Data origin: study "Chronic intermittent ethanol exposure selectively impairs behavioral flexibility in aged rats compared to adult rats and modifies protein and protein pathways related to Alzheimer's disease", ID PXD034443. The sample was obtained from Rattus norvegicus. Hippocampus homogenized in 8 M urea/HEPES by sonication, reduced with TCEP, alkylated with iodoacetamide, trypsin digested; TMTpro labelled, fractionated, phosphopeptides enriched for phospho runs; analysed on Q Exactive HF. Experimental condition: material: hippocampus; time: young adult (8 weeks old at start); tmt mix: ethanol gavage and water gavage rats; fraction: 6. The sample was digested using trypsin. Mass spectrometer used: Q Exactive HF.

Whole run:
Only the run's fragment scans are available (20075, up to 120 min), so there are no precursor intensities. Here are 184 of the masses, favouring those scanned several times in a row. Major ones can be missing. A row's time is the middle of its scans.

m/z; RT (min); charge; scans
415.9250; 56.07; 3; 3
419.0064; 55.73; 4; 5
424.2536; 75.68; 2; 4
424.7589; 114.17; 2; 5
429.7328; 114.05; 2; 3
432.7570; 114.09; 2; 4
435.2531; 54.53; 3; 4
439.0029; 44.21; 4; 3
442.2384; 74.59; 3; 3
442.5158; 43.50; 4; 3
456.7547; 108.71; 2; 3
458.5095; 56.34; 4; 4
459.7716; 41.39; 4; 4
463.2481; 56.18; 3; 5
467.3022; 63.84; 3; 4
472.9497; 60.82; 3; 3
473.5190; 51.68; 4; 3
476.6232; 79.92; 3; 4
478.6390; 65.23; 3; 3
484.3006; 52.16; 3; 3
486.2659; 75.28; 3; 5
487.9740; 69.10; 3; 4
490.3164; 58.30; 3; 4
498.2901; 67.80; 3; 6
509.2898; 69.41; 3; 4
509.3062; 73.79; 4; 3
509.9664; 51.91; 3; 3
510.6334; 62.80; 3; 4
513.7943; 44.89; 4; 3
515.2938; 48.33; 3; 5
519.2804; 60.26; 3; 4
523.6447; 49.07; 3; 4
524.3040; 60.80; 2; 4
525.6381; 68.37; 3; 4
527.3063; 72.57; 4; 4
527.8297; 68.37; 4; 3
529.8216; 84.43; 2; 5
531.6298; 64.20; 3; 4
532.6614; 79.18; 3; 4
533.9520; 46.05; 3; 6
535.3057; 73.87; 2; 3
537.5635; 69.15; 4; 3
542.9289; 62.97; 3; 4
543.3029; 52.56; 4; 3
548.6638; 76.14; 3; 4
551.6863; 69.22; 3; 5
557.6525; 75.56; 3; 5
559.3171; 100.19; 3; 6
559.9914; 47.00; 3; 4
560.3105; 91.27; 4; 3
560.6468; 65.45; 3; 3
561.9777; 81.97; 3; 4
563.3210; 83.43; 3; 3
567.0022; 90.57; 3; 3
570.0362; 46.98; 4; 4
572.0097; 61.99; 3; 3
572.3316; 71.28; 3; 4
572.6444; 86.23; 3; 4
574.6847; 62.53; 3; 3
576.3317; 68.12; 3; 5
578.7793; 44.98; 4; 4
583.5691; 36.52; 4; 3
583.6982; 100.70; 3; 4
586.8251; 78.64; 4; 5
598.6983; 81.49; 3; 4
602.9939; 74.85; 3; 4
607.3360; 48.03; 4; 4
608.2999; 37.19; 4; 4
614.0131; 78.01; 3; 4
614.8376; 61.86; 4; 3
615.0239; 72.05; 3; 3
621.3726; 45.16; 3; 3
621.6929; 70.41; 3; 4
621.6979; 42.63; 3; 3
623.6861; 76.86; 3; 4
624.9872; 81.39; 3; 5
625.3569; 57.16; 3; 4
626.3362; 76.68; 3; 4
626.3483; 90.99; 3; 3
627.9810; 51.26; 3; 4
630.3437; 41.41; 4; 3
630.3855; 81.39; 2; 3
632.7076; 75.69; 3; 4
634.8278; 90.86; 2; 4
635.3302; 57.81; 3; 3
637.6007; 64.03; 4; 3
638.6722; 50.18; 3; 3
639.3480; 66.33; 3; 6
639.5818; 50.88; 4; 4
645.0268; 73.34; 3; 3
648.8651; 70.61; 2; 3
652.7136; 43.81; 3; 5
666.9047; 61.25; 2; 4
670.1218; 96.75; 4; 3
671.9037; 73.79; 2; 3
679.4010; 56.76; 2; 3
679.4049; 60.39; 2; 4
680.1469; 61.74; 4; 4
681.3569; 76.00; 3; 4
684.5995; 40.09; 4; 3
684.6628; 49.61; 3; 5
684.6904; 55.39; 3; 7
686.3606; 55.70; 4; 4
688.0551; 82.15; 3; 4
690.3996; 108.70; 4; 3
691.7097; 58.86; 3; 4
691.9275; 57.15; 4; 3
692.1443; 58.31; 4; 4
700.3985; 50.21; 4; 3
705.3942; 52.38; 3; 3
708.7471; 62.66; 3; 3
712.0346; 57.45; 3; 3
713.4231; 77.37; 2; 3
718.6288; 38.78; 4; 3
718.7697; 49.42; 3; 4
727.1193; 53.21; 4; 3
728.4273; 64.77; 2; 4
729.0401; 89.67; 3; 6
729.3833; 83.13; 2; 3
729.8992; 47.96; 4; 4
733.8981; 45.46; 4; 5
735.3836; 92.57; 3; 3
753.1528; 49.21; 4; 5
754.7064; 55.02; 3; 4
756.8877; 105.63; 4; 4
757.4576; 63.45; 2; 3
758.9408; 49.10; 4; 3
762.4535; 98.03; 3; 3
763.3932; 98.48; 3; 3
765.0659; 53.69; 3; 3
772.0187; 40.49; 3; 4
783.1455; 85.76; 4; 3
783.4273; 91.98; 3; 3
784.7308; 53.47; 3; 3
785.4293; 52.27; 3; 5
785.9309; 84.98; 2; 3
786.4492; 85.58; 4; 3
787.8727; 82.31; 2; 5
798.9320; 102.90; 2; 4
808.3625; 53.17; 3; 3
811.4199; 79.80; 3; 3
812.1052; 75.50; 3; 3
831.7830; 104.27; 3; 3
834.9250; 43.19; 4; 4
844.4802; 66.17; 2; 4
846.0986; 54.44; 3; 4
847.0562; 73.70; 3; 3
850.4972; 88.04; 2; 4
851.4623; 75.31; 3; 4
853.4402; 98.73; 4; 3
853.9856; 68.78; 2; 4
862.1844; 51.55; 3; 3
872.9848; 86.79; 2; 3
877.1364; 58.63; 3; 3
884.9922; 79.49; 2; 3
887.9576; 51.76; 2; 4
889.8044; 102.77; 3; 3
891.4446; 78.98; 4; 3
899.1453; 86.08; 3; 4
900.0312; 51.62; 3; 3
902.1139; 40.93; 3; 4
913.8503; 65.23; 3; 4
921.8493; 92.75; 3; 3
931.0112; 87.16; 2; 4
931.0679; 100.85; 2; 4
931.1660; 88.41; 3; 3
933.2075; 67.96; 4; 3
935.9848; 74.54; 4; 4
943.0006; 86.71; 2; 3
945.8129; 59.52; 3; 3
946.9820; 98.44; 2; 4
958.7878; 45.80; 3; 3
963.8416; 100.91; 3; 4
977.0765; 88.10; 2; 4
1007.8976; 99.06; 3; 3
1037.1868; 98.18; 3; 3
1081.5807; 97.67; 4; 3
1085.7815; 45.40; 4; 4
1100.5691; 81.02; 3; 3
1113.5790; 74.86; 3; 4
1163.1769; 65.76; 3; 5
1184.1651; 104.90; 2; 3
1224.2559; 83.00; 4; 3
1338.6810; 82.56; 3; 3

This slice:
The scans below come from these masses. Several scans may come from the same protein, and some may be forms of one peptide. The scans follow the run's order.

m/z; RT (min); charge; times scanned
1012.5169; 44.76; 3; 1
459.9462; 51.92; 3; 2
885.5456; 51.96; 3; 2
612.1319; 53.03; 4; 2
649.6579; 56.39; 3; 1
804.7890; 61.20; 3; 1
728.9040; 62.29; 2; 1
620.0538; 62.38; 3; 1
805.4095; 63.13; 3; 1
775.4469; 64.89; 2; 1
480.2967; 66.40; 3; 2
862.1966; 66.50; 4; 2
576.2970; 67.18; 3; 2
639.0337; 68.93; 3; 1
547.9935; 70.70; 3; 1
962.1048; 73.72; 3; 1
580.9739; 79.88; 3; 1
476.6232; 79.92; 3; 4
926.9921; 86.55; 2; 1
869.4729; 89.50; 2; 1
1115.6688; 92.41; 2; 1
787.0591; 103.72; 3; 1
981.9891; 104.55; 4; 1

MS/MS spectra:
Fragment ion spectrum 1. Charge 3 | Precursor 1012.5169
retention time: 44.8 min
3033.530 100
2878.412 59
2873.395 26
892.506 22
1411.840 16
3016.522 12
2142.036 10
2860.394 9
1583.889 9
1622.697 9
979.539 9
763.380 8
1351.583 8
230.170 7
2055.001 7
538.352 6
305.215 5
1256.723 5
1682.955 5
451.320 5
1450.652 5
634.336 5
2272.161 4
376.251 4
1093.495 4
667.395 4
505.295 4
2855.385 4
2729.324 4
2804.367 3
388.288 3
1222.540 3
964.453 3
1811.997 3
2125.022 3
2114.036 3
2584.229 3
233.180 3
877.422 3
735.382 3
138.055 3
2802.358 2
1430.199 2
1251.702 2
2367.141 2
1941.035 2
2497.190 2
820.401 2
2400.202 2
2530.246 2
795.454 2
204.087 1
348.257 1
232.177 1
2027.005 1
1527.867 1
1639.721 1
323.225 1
Identified fragments:
305.215	whole tag
348.257	a1
376.251	b1
451.320	y1
505.295	b2
538.352	y2
634.336	b3
667.395	y3
735.382	a4
763.380	b4
795.454	y4
820.401	b5
877.422	b6
892.506	y5
964.453	b7
979.539	y6
1093.495	b8
1222.540	b9
1351.583	b10
1411.840	y7
1450.652	b11
1583.889	y9
1622.697	b13
1682.955	y10
1811.997	y11
1941.035	y12
2027.005	a14
2055.001	b14
2114.036	a15
2125.022	b15-NH3
2142.036	b15
2367.141	b17
2400.202	y17
3033.530	p
Candidate sequences: {"[TMTpro]-AEEEGGSEEEVGDK[TMTpro]SPQESK[TMTpro] picked at isotope +2": "very strong"}
Source protein: Neurofilament medium polypeptide (Nefm, P12839)

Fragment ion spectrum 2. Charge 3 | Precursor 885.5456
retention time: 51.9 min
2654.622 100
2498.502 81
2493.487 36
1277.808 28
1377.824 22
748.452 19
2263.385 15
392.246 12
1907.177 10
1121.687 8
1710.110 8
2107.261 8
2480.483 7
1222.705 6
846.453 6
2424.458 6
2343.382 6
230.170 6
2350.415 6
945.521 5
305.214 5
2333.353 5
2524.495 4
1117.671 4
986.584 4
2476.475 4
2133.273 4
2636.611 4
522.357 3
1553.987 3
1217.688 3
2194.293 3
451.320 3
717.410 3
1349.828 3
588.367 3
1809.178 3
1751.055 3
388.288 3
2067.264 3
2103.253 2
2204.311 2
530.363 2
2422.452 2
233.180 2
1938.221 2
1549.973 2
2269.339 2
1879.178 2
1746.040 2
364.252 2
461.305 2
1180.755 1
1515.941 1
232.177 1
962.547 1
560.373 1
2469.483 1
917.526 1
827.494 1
Identified fragments:
305.214	whole tag
364.252	a1
392.246	b1
451.320	y1
461.305	a2
522.357	y2
560.373	a3
588.367	b3
717.410	b4
748.452	y4
827.494	internal PK[TMTpro]PEA
846.453	b5
917.526	a6
945.521	b6
986.584	internal PVEEVK[TMTpro]
1180.755	y5
1277.808	y6
1349.828	a7
1377.824	b7
1710.110	y7
1809.178	y8
1879.178	a9
1907.177	b9
1938.221	y9
2067.264	y10
2133.273	b11
2204.311	b12
2263.385	y12
2654.622	p
Candidate sequences: {"[TMTpro]-SPVEEVK[TMTpro]PK[TMTpro]PEAK[TMTpro]": "very strong"}
Source protein: Neurofilament medium polypeptide (Nefm, P12839)

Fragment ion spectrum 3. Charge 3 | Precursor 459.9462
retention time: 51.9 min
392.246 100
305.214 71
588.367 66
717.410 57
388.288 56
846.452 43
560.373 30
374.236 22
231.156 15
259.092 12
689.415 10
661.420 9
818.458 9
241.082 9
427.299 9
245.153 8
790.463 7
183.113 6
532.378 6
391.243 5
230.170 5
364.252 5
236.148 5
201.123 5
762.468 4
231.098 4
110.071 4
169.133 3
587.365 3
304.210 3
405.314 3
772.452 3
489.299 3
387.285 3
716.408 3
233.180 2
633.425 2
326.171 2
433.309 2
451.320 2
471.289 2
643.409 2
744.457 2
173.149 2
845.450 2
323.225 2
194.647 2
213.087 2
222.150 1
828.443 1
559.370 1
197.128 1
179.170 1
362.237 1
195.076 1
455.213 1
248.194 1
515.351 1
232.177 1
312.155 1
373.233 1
Identified fragments: no ion series assigned
Candidate sequences: no reliable match

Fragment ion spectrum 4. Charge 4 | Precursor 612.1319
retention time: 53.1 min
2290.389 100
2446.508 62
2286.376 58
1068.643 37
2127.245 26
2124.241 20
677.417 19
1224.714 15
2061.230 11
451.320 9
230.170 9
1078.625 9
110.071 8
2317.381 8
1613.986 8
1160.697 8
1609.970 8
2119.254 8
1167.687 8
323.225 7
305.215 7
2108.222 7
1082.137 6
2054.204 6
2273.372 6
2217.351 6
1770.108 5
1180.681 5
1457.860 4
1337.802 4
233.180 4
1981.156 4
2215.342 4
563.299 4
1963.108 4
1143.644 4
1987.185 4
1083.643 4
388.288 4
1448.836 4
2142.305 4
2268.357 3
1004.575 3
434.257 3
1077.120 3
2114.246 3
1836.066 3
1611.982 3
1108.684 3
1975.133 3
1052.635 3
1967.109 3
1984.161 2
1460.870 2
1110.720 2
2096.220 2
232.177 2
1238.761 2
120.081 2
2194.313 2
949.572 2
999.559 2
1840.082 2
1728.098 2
Identified fragments:
305.215	whole tag
434.257	b1
451.320	y1
563.299	b2
677.417	y3
1108.684	b4
1238.761	y5
Candidate sequences: {"[TMTpro]-EEIK[TMTpro]VEK[TMTpro]PEK[TMTpro]": "strong"}
Source protein: Neurofilament medium polypeptide (Nefm, P12839)

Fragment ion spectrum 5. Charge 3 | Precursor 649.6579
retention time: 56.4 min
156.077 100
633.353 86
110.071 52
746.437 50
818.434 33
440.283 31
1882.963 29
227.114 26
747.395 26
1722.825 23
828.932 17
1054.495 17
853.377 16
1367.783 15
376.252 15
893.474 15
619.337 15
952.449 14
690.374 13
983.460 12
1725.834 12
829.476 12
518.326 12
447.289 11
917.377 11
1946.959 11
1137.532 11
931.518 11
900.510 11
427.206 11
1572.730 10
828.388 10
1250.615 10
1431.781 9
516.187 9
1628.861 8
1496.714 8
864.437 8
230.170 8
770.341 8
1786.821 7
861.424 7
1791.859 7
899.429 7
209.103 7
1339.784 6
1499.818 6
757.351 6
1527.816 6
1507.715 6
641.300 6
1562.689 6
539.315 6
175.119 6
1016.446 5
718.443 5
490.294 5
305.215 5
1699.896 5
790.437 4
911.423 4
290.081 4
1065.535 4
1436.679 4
Identified fragments:
110.071	imm(H)
175.119	y1
305.215	whole tag
427.206	y3
490.294	b2
619.337	b3
641.300	y5
690.374	b4
747.395	b5
770.341	y6
790.437	a6
818.434	b6
853.377	y7-CH4SO
917.377	y7
931.518	b7
952.449	y8-CH4SO
1016.446	y8
1065.535	y9-CH4SO
1946.959	p
Candidate sequences: {"[TMTpro]-GQEAGALVM[Oxidation]EVDHDR": "very strong"}
Source protein: Ankyrin repeat domain 13 family, member D (Predicted) (Ankrd13d, A6HYX0)

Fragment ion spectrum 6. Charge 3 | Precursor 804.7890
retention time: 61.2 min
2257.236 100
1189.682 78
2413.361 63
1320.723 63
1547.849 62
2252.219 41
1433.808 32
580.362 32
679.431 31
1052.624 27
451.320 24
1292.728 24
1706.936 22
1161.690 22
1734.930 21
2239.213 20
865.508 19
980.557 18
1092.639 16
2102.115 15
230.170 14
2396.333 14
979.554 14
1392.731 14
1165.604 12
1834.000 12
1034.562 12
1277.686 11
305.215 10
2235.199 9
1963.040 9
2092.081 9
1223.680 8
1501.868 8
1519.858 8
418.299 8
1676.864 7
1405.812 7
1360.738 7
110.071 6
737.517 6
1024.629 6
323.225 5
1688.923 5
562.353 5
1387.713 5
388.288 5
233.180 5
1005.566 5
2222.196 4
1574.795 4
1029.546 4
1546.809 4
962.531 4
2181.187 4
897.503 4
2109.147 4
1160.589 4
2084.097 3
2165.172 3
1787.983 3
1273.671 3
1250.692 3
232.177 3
Identified fragments:
110.071	imm(H)
305.215	whole tag
451.320	y1
562.353	y2-H2O
580.362	y2
679.431	y3
737.517	b1
865.508	y4
962.531	y5-NH3
979.554	y5
1024.629	a4
1052.624	b4
1092.639	y6
1161.690	a5
1189.682	b5
1223.680	y7
1292.728	a6
1320.723	b6
1360.738	y8
1405.812	a7
1433.808	b7
1519.858	a8
1546.809	y10
1547.849	b8
Candidate sequences: {"[TMTpro]-K[TMTpro]EGEHMINWVEK[TMTpro]": "very strong"}
Source protein: ATP synthase peripheral stalk subunit b, mitochondrial (Atp5pb, P19511)

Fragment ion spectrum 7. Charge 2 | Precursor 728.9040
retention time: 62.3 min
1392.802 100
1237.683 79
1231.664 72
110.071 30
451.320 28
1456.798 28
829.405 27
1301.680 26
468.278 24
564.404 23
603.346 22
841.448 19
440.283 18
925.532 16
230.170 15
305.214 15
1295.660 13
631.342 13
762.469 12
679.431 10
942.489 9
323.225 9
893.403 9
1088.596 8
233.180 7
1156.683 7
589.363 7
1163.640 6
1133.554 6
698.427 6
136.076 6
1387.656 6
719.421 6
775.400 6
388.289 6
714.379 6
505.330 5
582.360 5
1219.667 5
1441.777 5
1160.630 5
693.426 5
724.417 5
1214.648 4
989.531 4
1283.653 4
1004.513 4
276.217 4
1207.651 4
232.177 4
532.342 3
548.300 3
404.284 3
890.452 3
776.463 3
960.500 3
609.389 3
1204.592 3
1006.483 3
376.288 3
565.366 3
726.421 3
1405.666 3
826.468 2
Identified fragments: no ion series assigned
Candidate sequences: not identified

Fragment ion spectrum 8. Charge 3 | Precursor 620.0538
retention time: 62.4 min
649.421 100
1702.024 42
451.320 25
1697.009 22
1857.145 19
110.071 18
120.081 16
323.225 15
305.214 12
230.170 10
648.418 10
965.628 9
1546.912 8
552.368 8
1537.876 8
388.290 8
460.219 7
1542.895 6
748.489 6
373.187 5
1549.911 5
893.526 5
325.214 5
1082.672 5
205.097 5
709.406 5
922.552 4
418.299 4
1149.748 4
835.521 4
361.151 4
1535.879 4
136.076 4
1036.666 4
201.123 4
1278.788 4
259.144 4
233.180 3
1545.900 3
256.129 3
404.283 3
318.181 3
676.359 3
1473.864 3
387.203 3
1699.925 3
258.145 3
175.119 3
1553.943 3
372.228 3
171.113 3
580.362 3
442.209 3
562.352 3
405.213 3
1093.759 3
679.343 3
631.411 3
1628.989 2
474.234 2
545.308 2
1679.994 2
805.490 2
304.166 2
Identified fragments:
305.214	whole tag
418.299	b1
451.320	y1
562.352	y2-H2O
580.362	y2
709.406	y3
893.526	y5
965.628	b3
1036.666	b4
1149.748	b5
1278.788	b6
Candidate sequences: {"[TMTpro]-LK[TMTpro]DAIEEK[TMTpro]": "strong"}
Source protein: Unconventional myosin-Ib (Myo1b, Q05096)

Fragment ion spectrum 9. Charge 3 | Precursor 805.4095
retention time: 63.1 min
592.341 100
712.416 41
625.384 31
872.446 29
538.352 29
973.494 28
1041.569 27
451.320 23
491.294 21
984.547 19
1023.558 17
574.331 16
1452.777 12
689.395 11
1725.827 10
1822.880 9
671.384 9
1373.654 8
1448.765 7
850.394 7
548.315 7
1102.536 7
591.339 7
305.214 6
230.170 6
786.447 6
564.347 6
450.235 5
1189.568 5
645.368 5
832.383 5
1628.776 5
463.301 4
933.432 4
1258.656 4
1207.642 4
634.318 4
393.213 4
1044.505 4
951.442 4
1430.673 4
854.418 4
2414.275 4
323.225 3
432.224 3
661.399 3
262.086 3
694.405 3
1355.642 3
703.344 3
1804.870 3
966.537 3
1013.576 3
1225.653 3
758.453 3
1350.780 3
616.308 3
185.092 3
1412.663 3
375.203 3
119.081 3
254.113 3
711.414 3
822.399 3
Identified fragments:
185.092	internal PS
262.086	internal TC[Carbamidomethyl]
305.214	whole tag
393.213	internal TPPP
450.235	internal PPPTG
451.320	y1
463.301	a1
491.294	b1
538.352	y2
564.347	a2
574.331	b2-H2O
592.341	b2
625.384	y3
661.399	a3
671.384	b3-H2O
689.395	b3
694.405	y4-H2O
712.416	y4
758.453	a4
786.447	b4
854.418	y14-H2O++
872.446	y5
966.537	b6-H2O
973.494	y6
984.547	b6
1013.576	a7
1023.558	b7-H2O
1041.569	b7
1102.536	y7
1189.568	y8
1207.642	b9-H2O
1225.653	b9
1355.642	y10-H2O
1373.654	y10
1412.663	y11-H2O
1430.673	y11
1628.776	y13
1725.827	y14
1804.870	y15-H2O
1822.880	y15
Candidate sequences: {"[TMTpro]-WTPPPTGPSSETC[Carbamidomethyl]SSSK[TMTpro]": "very strong"}
Source protein: SEC14-like protein 1 (Sec14l1, A6HL08)

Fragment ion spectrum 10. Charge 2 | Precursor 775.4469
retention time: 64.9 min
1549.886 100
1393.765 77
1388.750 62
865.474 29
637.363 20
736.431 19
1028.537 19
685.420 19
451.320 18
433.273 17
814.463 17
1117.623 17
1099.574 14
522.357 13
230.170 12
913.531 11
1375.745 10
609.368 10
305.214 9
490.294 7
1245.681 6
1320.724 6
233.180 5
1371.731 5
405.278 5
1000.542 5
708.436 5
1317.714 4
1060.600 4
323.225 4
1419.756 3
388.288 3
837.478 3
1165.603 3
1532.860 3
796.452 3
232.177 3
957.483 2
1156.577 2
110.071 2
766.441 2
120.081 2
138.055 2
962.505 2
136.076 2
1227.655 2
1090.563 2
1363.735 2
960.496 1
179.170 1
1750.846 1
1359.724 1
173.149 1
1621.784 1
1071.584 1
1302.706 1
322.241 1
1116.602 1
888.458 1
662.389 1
Identified fragments:
120.081	imm(F)
136.076	imm(Y)
305.214	whole tag
405.278	a1
433.273	b1
451.320	y1
490.294	b2
522.357	y2
609.368	a3
637.363	b3
685.420	y3
708.436	a4
736.431	b4
766.441	p-H2O++
796.452	y4-H2O
814.463	y4
837.478	a5
865.474	b5
913.531	y5
1000.542	a6
1028.537	b6
1060.600	y6
1071.584	a7
1099.574	b7
1117.623	y7
1549.886	p
Candidate sequences: {"[TMTpro]-QGFVEYAK[TMTpro]": "very strong"}
Source protein: Large ribosomal subunit protein uL10m (Mrpl10, P0C2C4)

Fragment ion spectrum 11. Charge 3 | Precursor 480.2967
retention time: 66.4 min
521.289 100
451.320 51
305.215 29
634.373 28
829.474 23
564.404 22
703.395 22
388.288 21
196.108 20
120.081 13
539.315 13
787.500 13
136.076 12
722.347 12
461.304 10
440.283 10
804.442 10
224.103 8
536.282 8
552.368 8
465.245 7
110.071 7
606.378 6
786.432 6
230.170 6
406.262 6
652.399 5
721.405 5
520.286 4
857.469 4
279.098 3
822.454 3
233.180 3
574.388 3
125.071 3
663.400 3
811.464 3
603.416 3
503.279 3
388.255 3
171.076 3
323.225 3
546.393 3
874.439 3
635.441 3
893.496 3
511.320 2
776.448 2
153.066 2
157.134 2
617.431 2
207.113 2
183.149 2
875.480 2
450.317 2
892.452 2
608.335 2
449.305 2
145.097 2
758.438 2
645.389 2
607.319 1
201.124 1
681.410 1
Identified fragments: no ion series assigned
Candidate sequences: no confident match

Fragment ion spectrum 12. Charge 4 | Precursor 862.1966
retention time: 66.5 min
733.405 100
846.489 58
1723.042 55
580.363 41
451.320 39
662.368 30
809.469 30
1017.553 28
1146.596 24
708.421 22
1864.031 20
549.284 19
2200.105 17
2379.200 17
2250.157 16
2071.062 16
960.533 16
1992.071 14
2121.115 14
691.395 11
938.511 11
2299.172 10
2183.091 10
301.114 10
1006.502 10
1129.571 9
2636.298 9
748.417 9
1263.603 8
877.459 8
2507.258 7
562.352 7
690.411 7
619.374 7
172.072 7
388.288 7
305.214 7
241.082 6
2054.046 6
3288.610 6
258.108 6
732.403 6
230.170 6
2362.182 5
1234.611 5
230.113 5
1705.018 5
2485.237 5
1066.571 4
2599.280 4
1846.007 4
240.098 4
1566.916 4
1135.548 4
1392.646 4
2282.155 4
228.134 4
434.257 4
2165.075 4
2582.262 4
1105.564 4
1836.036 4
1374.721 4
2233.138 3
Identified fragments:
172.072	internal NG
228.134	internal IN
230.113	internal TQ
240.098	internal EQ-H2O
258.108	internal EQ
301.114	internal NGE
305.214	whole tag
434.257	b1
451.320	y1
549.284	b2
562.352	y2-H2O
580.363	y2
619.374	internal EGK[TMTpro]
662.368	b3
690.411	y3-H2O
691.395	y3-NH3
708.421	y3
733.405	b4
748.417	internal EGK[TMTpro]E
809.469	y4
846.489	b5
938.511	y5
960.533	b6
1017.553	b7
1066.571	y6
1129.571	b8-NH3
1146.596	b8
1234.611	y16-H2O++
1836.036	a12
1846.007	b12-H2O
1864.031	b12
2054.046	y12-H2O
2183.091	y13-H2O
2233.138	b15-H2O
2282.155	y14-H2O
2362.182	b16-H2O
2582.262	y17-H2O
Candidate sequences: {"[TMTpro]-EDIAINGEVEGK[TMTpro]EEEEQETQEK[TMTpro]": "very strong"}
Source protein: Neurofilament medium polypeptide (Nefm, P12839)

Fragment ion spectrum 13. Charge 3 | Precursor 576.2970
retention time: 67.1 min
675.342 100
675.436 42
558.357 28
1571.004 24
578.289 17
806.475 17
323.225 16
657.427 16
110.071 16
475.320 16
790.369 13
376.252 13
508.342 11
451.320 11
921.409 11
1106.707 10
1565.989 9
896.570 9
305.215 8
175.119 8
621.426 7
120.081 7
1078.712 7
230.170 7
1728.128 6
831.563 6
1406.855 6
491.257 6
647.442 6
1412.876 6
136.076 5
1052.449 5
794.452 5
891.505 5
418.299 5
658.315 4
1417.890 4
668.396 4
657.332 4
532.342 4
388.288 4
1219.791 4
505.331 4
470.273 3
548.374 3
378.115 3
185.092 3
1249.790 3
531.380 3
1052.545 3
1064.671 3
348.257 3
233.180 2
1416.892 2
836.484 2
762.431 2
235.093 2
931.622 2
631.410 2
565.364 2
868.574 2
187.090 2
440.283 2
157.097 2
Identified fragments:
157.097	internal PS-CO
175.119	y1
185.092	internal PS
305.215	whole tag
348.257	a1
376.252	b1
378.115	internal MMD
475.320	b2
491.257	y4
548.374	a3
558.357	b3-H2O
578.289	y5
647.442	a4
657.332	y6-H2O
657.427	b4-H2O
658.315	y6-NH3
675.342	y6
675.436	b4
790.369	y7
806.475	b5
921.409	y8
1052.449	y9
1052.545	b7
Candidate sequences: {"[TMTpro]-AVTVMMDPSSTQR": "very strong"}
Source protein: Exportin-5 (Xpo5, A0A8I6AKL8)
Likely also present: [TMTpro]-VTYPAPPQVPPTR, 3+, precursor 576.33. Ions: y4 470.273, b2 505.331, b3 668.396, y7 794.452, b5 836.484, y8 891.505

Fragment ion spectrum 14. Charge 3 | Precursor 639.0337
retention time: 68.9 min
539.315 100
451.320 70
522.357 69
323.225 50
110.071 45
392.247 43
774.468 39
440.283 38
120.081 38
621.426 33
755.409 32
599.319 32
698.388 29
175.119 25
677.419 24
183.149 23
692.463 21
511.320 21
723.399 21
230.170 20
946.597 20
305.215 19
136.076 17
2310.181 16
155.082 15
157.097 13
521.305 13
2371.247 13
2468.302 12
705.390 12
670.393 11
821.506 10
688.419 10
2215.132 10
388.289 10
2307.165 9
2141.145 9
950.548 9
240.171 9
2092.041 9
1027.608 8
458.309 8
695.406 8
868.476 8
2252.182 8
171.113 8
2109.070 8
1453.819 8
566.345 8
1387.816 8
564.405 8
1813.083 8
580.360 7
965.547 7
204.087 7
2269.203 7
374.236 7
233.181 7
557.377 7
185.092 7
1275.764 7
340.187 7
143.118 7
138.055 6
Identified fragments: no ion series assigned
Candidate sequences: unknown

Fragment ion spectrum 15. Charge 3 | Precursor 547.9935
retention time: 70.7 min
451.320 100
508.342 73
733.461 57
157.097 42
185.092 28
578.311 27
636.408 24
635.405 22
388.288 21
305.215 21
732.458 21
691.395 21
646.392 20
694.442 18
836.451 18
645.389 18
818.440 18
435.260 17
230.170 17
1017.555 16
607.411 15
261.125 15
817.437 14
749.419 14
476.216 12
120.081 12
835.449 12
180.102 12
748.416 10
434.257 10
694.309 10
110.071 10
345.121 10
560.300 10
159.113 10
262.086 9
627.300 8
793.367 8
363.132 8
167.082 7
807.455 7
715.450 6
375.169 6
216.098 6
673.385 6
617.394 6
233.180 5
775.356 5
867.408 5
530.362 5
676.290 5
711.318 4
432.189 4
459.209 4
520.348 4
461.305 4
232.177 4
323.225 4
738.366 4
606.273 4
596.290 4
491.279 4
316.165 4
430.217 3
Identified fragments:
305.215	whole tag
434.257	b1
451.320	y1
491.279	b2
508.342	y2
560.300	b3-H2O
578.311	b3
607.411	y3
673.385	b4-H2O
691.395	b4
694.442	y4
748.416	b5
807.455	a6
817.437	b6-H2O
835.449	b6
1017.555	b8-H2O
Candidate sequences: {"[TMTpro]-EGSLGSLSVGK[TMTpro]": "very strong"}
Source protein: Coiled-coil domain containing 136 (Ccdc136, D4AAR7)

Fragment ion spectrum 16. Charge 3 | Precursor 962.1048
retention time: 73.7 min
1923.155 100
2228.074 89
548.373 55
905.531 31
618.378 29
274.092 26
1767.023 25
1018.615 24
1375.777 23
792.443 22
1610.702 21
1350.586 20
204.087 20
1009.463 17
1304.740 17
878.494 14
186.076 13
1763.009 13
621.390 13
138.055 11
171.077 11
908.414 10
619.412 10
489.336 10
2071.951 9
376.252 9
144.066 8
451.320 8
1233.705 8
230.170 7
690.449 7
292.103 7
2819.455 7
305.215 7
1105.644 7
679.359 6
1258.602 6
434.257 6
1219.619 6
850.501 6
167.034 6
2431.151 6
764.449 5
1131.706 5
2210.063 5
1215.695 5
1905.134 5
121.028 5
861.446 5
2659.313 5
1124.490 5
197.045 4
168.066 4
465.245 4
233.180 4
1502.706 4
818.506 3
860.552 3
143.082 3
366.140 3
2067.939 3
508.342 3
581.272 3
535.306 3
Identified fragments:
138.055	HexNAc fragment oxonium
144.066	HexNAc fragment oxonium
168.066	HexNAc-2H2O oxonium
186.076	HexNAc-H2O oxonium
204.087	HexNAc oxonium
274.092	NeuAc-H2O oxonium
292.103	NeuAc oxonium
305.215	whole tag
366.140	HexHexNAc oxonium
376.252	b1
489.336	b2
581.272	y5
618.378	b3
850.501	a5
878.494	b5
908.414	y8
1009.463	y9
1124.490	y10
1219.619	b8
1350.586	y12
1610.702	y14
2228.074	Y0
2431.151	Y1
Candidate sequences: {"[TMTpro]-ALEPYPEDTPTEMTSSR plus O-linked sugar of composition HexNAc1Hex1NeuAc1 (+656.228 Da), site not determined": "strong"}
Source protein: Oligodendrocyte-myelin glycoprotein (Omg, F7EYB9)

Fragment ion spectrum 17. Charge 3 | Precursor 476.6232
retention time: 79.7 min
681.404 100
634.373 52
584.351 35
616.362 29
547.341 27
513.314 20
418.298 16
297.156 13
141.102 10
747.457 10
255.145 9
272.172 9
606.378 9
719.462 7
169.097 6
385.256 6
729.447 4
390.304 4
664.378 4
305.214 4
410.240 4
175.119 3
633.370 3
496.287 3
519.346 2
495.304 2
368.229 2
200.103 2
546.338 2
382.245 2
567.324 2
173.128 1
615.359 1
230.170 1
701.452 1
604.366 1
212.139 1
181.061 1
Identified fragments:
141.102	internal PA-CO
169.097	internal PA
175.119	y1
200.103	internal AQ
255.145	y2-NH3
272.172	y2
297.156	internal PAQ
305.214	whole tag
368.229	y3-NH3
385.256	y3
390.304	a1
410.240	internal LPAQ
418.298	b1
495.304	y4-H2O
496.287	y4-NH3
513.314	y4
519.346	a2
547.341	b2
567.324	y5-NH3
584.351	y5
606.378	a3
616.362	b3-H2O
634.373	b3
664.378	y6-NH3
681.404	y6
719.462	a4
729.447	b4-H2O
747.457	b4
Candidate sequences: {"[TMTpro]-LESLPAQLPR": "very strong"}
Source protein: Oligodendrocyte-myelin glycoprotein (Omg, F7EYB9)

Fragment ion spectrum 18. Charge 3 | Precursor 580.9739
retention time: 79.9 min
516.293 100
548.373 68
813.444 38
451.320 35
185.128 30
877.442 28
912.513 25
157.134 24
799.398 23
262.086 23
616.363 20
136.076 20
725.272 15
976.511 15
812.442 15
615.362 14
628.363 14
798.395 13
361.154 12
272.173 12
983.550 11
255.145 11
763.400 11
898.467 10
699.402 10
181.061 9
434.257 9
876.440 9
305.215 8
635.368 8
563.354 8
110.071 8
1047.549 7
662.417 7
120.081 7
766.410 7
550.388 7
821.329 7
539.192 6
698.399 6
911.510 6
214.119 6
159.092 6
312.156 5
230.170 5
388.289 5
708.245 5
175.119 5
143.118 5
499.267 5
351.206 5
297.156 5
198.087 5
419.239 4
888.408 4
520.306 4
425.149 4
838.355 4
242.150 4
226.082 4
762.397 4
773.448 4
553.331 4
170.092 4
Identified fragments:
136.076	imm(Y)
159.092	imm(W)
198.087	b2-CH4SO
262.086	b2
305.215	whole tag
361.154	b3-CH4SO
425.149	b3
451.320	y1
539.192	b4
548.373	y2
662.417	y3
708.245	b5-NH3
725.272	b5
773.448	y4-NH3
821.329	b6-NH3
838.355	b6
Candidate sequences: {"NM[Oxidation]YNWLLQNPK[TMTpro]": "very strong"}
Source protein: Auxilin (Dnajc6, A0A0G2JY26)

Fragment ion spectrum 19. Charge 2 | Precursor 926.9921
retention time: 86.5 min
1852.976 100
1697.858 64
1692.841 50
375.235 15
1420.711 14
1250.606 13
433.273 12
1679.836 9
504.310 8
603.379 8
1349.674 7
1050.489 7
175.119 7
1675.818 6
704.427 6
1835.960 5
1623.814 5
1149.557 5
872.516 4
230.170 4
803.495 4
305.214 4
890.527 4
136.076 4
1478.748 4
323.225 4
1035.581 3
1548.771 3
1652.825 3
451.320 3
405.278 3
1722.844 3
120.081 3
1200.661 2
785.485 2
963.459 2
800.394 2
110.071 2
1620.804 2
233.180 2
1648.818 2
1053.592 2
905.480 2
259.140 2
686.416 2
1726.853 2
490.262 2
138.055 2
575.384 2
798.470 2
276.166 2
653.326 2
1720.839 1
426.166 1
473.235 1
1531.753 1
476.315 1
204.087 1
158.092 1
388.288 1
Identified fragments:
120.081	imm(F)
136.076	imm(Y)
158.092	y1-NH3
175.119	y1
259.140	y2-NH3
276.166	y2
305.214	whole tag
375.235	y3
405.278	a1
426.166	internal FYD
433.273	b1
473.235	y4-NH3
476.315	a2
490.262	y4
504.310	b2
575.384	a3
603.379	b3
653.326	y5
686.416	b4-H2O
704.427	b4
785.485	b5-H2O
800.394	y6
803.495	b5
872.516	b6-H2O
890.527	b6
963.459	y7
1035.581	b7-H2O
1050.489	y8
1053.592	b7
1149.557	y9
1200.661	b8
1250.606	y10
1349.674	y11
1420.711	y12
1478.748	b10
1852.976	p
Candidate sequences: {"[TMTpro]-QAVTVSYFYDVTR": "very strong"}
Source protein: Homer protein homolog 2 (Homer2, O88801)

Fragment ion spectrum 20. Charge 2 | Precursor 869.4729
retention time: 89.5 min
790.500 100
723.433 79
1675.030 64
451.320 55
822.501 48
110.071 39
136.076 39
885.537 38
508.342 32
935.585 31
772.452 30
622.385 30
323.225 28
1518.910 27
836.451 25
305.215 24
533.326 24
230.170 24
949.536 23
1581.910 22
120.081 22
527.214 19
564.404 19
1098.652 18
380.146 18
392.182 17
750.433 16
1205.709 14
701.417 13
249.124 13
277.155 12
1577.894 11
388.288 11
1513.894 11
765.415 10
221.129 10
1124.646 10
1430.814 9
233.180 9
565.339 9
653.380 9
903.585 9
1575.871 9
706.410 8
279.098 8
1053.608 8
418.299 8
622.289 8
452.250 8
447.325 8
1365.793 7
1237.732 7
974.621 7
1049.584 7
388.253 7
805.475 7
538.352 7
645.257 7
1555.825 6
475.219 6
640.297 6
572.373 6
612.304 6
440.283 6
Identified fragments:
120.081	imm(F)
136.076	imm(Y)
221.129	a2
249.124	b2
305.215	whole tag
380.146	internal TYD
392.182	internal YDL
451.320	y1
508.342	y2
527.214	b4
612.304	a5
622.289	b5-H2O
622.385	y3
640.297	b5
706.410	y4-NH3
723.433	y4
805.475	y5-NH3
822.501	y5
935.585	y6
1098.652	y7
Candidate sequences: {"FTYDLYLVTNGK[TMTpro]": "very strong"}
Source protein: Glutamate receptor ionotropic, NMDA 2A (Grin2a, Q00959) (or a close relative)

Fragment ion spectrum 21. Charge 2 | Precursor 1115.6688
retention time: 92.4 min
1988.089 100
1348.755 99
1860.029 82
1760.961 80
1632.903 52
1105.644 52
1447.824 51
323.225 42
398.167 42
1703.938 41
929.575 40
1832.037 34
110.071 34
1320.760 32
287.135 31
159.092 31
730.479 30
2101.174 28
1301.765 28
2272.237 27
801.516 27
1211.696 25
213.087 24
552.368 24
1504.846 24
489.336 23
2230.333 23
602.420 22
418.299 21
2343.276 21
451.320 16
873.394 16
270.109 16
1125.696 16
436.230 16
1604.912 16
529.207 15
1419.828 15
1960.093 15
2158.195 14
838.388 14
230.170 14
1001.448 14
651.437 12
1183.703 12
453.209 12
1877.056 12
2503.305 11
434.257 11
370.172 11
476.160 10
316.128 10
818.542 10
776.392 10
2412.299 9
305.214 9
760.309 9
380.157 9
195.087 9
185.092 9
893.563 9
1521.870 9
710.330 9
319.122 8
Identified fragments:
305.214	whole tag
418.299	b1
451.320	y1
489.336	b2
552.368	y2
602.420	b3
651.437	y3
730.479	b4
801.516	b5
893.563	y5
929.575	b6
1105.644	y7
1125.696	b8
1301.765	y9
1320.760	b10-NH3
2230.333	p
Candidate sequences: {"[TMTpro]-LALQAQPVPDELVTK[TMTpro]": "very strong"}
Source protein: Ankyrin 1 (Ank1, A0A8I5ZJ94)

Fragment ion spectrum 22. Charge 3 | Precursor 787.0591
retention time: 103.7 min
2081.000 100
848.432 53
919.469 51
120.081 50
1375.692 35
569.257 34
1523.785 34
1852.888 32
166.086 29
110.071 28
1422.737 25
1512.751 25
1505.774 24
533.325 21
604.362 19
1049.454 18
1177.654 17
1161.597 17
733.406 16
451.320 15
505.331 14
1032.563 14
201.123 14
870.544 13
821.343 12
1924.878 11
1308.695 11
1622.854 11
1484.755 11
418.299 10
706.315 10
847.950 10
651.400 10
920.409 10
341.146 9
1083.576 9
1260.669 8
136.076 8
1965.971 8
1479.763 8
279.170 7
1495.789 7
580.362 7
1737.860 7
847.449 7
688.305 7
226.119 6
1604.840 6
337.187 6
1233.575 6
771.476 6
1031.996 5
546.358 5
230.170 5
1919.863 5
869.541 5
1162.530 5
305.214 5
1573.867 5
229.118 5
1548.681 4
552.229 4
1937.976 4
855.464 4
Identified fragments:
110.071	imm(H)
120.081	imm(F)
166.086	y1
201.123	internal EV-CO
226.119	internal PQ
229.118	internal EV
279.170	y2
305.214	whole tag
341.146	internal PQD
418.299	b1
505.331	a2
533.325	b2
569.257	internal PQDLD
604.362	b3
733.406	b4
848.432	b5
919.469	b6
1031.996	b16-H2O++
1161.597	b8
1260.669	b9
1375.692	b10
1484.755	a11
1512.751	b11
1737.860	b13
1852.888	b14
1937.976	a15
1965.971	b15
2081.000	b16
Candidate sequences: {"[TMTpro]-LDAEDAIEVDHPQDLDIF": "very strong"}
Source protein: Phosphorylated adapter RNA export protein (Phax, Q63068)

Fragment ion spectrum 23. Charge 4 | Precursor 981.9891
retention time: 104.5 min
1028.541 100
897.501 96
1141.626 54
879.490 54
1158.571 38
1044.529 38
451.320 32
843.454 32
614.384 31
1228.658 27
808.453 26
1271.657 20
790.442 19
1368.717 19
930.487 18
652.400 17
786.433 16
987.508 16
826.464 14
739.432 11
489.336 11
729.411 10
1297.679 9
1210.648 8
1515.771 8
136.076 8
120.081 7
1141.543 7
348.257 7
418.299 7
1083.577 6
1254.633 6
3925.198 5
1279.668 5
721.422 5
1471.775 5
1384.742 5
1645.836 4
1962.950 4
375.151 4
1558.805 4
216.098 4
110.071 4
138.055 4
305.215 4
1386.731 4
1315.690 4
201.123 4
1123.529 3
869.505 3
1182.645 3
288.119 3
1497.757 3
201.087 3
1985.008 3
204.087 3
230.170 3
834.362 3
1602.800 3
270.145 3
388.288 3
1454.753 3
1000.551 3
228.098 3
Identified fragments:
120.081	imm(F)
136.076	imm(Y)
201.087	internal AE
201.123	internal LS
216.098	internal SQ
288.119	internal SAE
305.215	whole tag
375.151	internal SSAE
418.299	b1
451.320	y1
489.336	b2
614.384	y2
652.400	b3
721.422	b4-H2O
729.411	y3
739.432	b4
786.433	y4
808.453	b5-H2O
826.464	b5
843.454	y5
869.505	a6
879.490	b6-H2O
897.501	b6
930.487	y6
987.508	y7
1000.551	a7
1028.541	b7
1044.529	y8
1141.543	y9-NH3
1141.626	b8
1158.571	y9
1210.648	b9-H2O
1228.658	b9
1254.633	y10-NH3
1271.657	y10
1297.679	b10-H2O
1315.690	b10
1368.717	b11-H2O
1384.742	y11
1386.731	b11
1454.753	y12-NH3
1471.775	y12
1497.757	b12-H2O
1515.771	b12
1558.805	y13
1602.800	b13
1645.836	y14
Candidate sequences: {"[TMTpro]-LAYSSAMLSSAESSLDFSQSSSLLNGGSGGDYK[TMTpro]": "very strong"}
Source protein: Neurofilament medium polypeptide (Nefm, P12839)

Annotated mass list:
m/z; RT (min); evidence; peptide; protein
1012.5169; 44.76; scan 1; [TMTpro]-AEEEGGSEEEVGDK[TMTpro]SPQESK[TMTpro] picked at isotope +2; Nefm
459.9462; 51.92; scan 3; unlabelled; -
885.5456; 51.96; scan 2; [TMTpro]-SPVEEVK[TMTpro]PK[TMTpro]PEAK[TMTpro]; Nefm
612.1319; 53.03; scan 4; [TMTpro]-EEIK[TMTpro]VEK[TMTpro]PEK[TMTpro]; Nefm
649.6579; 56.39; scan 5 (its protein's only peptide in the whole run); [TMTpro]-GQEAGALVM[Oxidation]EVDHDR; Ankrd13d (rests on one peptide)
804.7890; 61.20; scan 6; [TMTpro]-K[TMTpro]EGEHMINWVEK[TMTpro]; Atp5pb
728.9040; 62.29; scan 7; unlabelled; -
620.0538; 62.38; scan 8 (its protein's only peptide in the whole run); [TMTpro]-LK[TMTpro]DAIEEK[TMTpro]; Myo1b (rests on one peptide)
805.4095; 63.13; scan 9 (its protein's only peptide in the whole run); [TMTpro]-WTPPPTGPSSETC[Carbamidomethyl]SSSK[TMTpro]; Sec14l1 (rests on one peptide)
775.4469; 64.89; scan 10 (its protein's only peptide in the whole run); [TMTpro]-QGFVEYAK[TMTpro]; Mrpl10 (rests on one peptide)
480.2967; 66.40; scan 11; unlabelled; -
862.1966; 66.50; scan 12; [TMTpro]-EDIAINGEVEGK[TMTpro]EEEEQETQEK[TMTpro]; Nefm
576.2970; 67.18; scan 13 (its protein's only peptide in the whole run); [TMTpro]-AVTVMMDPSSTQR; Xpo5 (rests on one peptide)
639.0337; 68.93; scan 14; unlabelled; -
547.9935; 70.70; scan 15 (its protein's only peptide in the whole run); [TMTpro]-EGSLGSLSVGK[TMTpro]; Ccdc136 (rests on one peptide)
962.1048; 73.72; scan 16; [TMTpro]-ALEPYPEDTPTEMTSSR, carrying O-linked sugar of composition HexNAc1Hex1NeuAc1 (+656.228 Da) at an undetermined site; Omg
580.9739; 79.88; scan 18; NM[Oxidation]YNWLLQNPK[TMTpro]; Dnajc6
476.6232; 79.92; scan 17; [TMTpro]-LESLPAQLPR; Omg
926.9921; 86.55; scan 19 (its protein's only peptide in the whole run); [TMTpro]-QAVTVSYFYDVTR; Homer2 (rests on one peptide)
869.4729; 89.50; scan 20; FTYDLYLVTNGK[TMTpro]; Grin2a (or a close relative)
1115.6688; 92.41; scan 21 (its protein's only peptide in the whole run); [TMTpro]-LALQAQPVPDELVTK[TMTpro]; Ank1 (rests on one peptide)
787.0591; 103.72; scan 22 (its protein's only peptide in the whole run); [TMTpro]-LDAEDAIEVDHPQDLDIF; Phax (rests on one peptide)
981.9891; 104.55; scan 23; [TMTpro]-LAYSSAMLSSAESSLDFSQSSSLLNGGSGGDYK[TMTpro]; Nefm

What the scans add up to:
- Scans 1, 2, 4, 12 and 23: 5 peptides of Neurofilament medium polypeptide (Nefm, P12839). These scans cover residues 62-94, 592-601, 609-621, 707-726 and 728-749 of its 846 residues.
- Scans 16 and 17: 2 peptides of Oligodendrocyte-myelin glycoprotein (Omg, F7EYB9). These scans cover residues 93-102 and 333-349 of its 443 residues.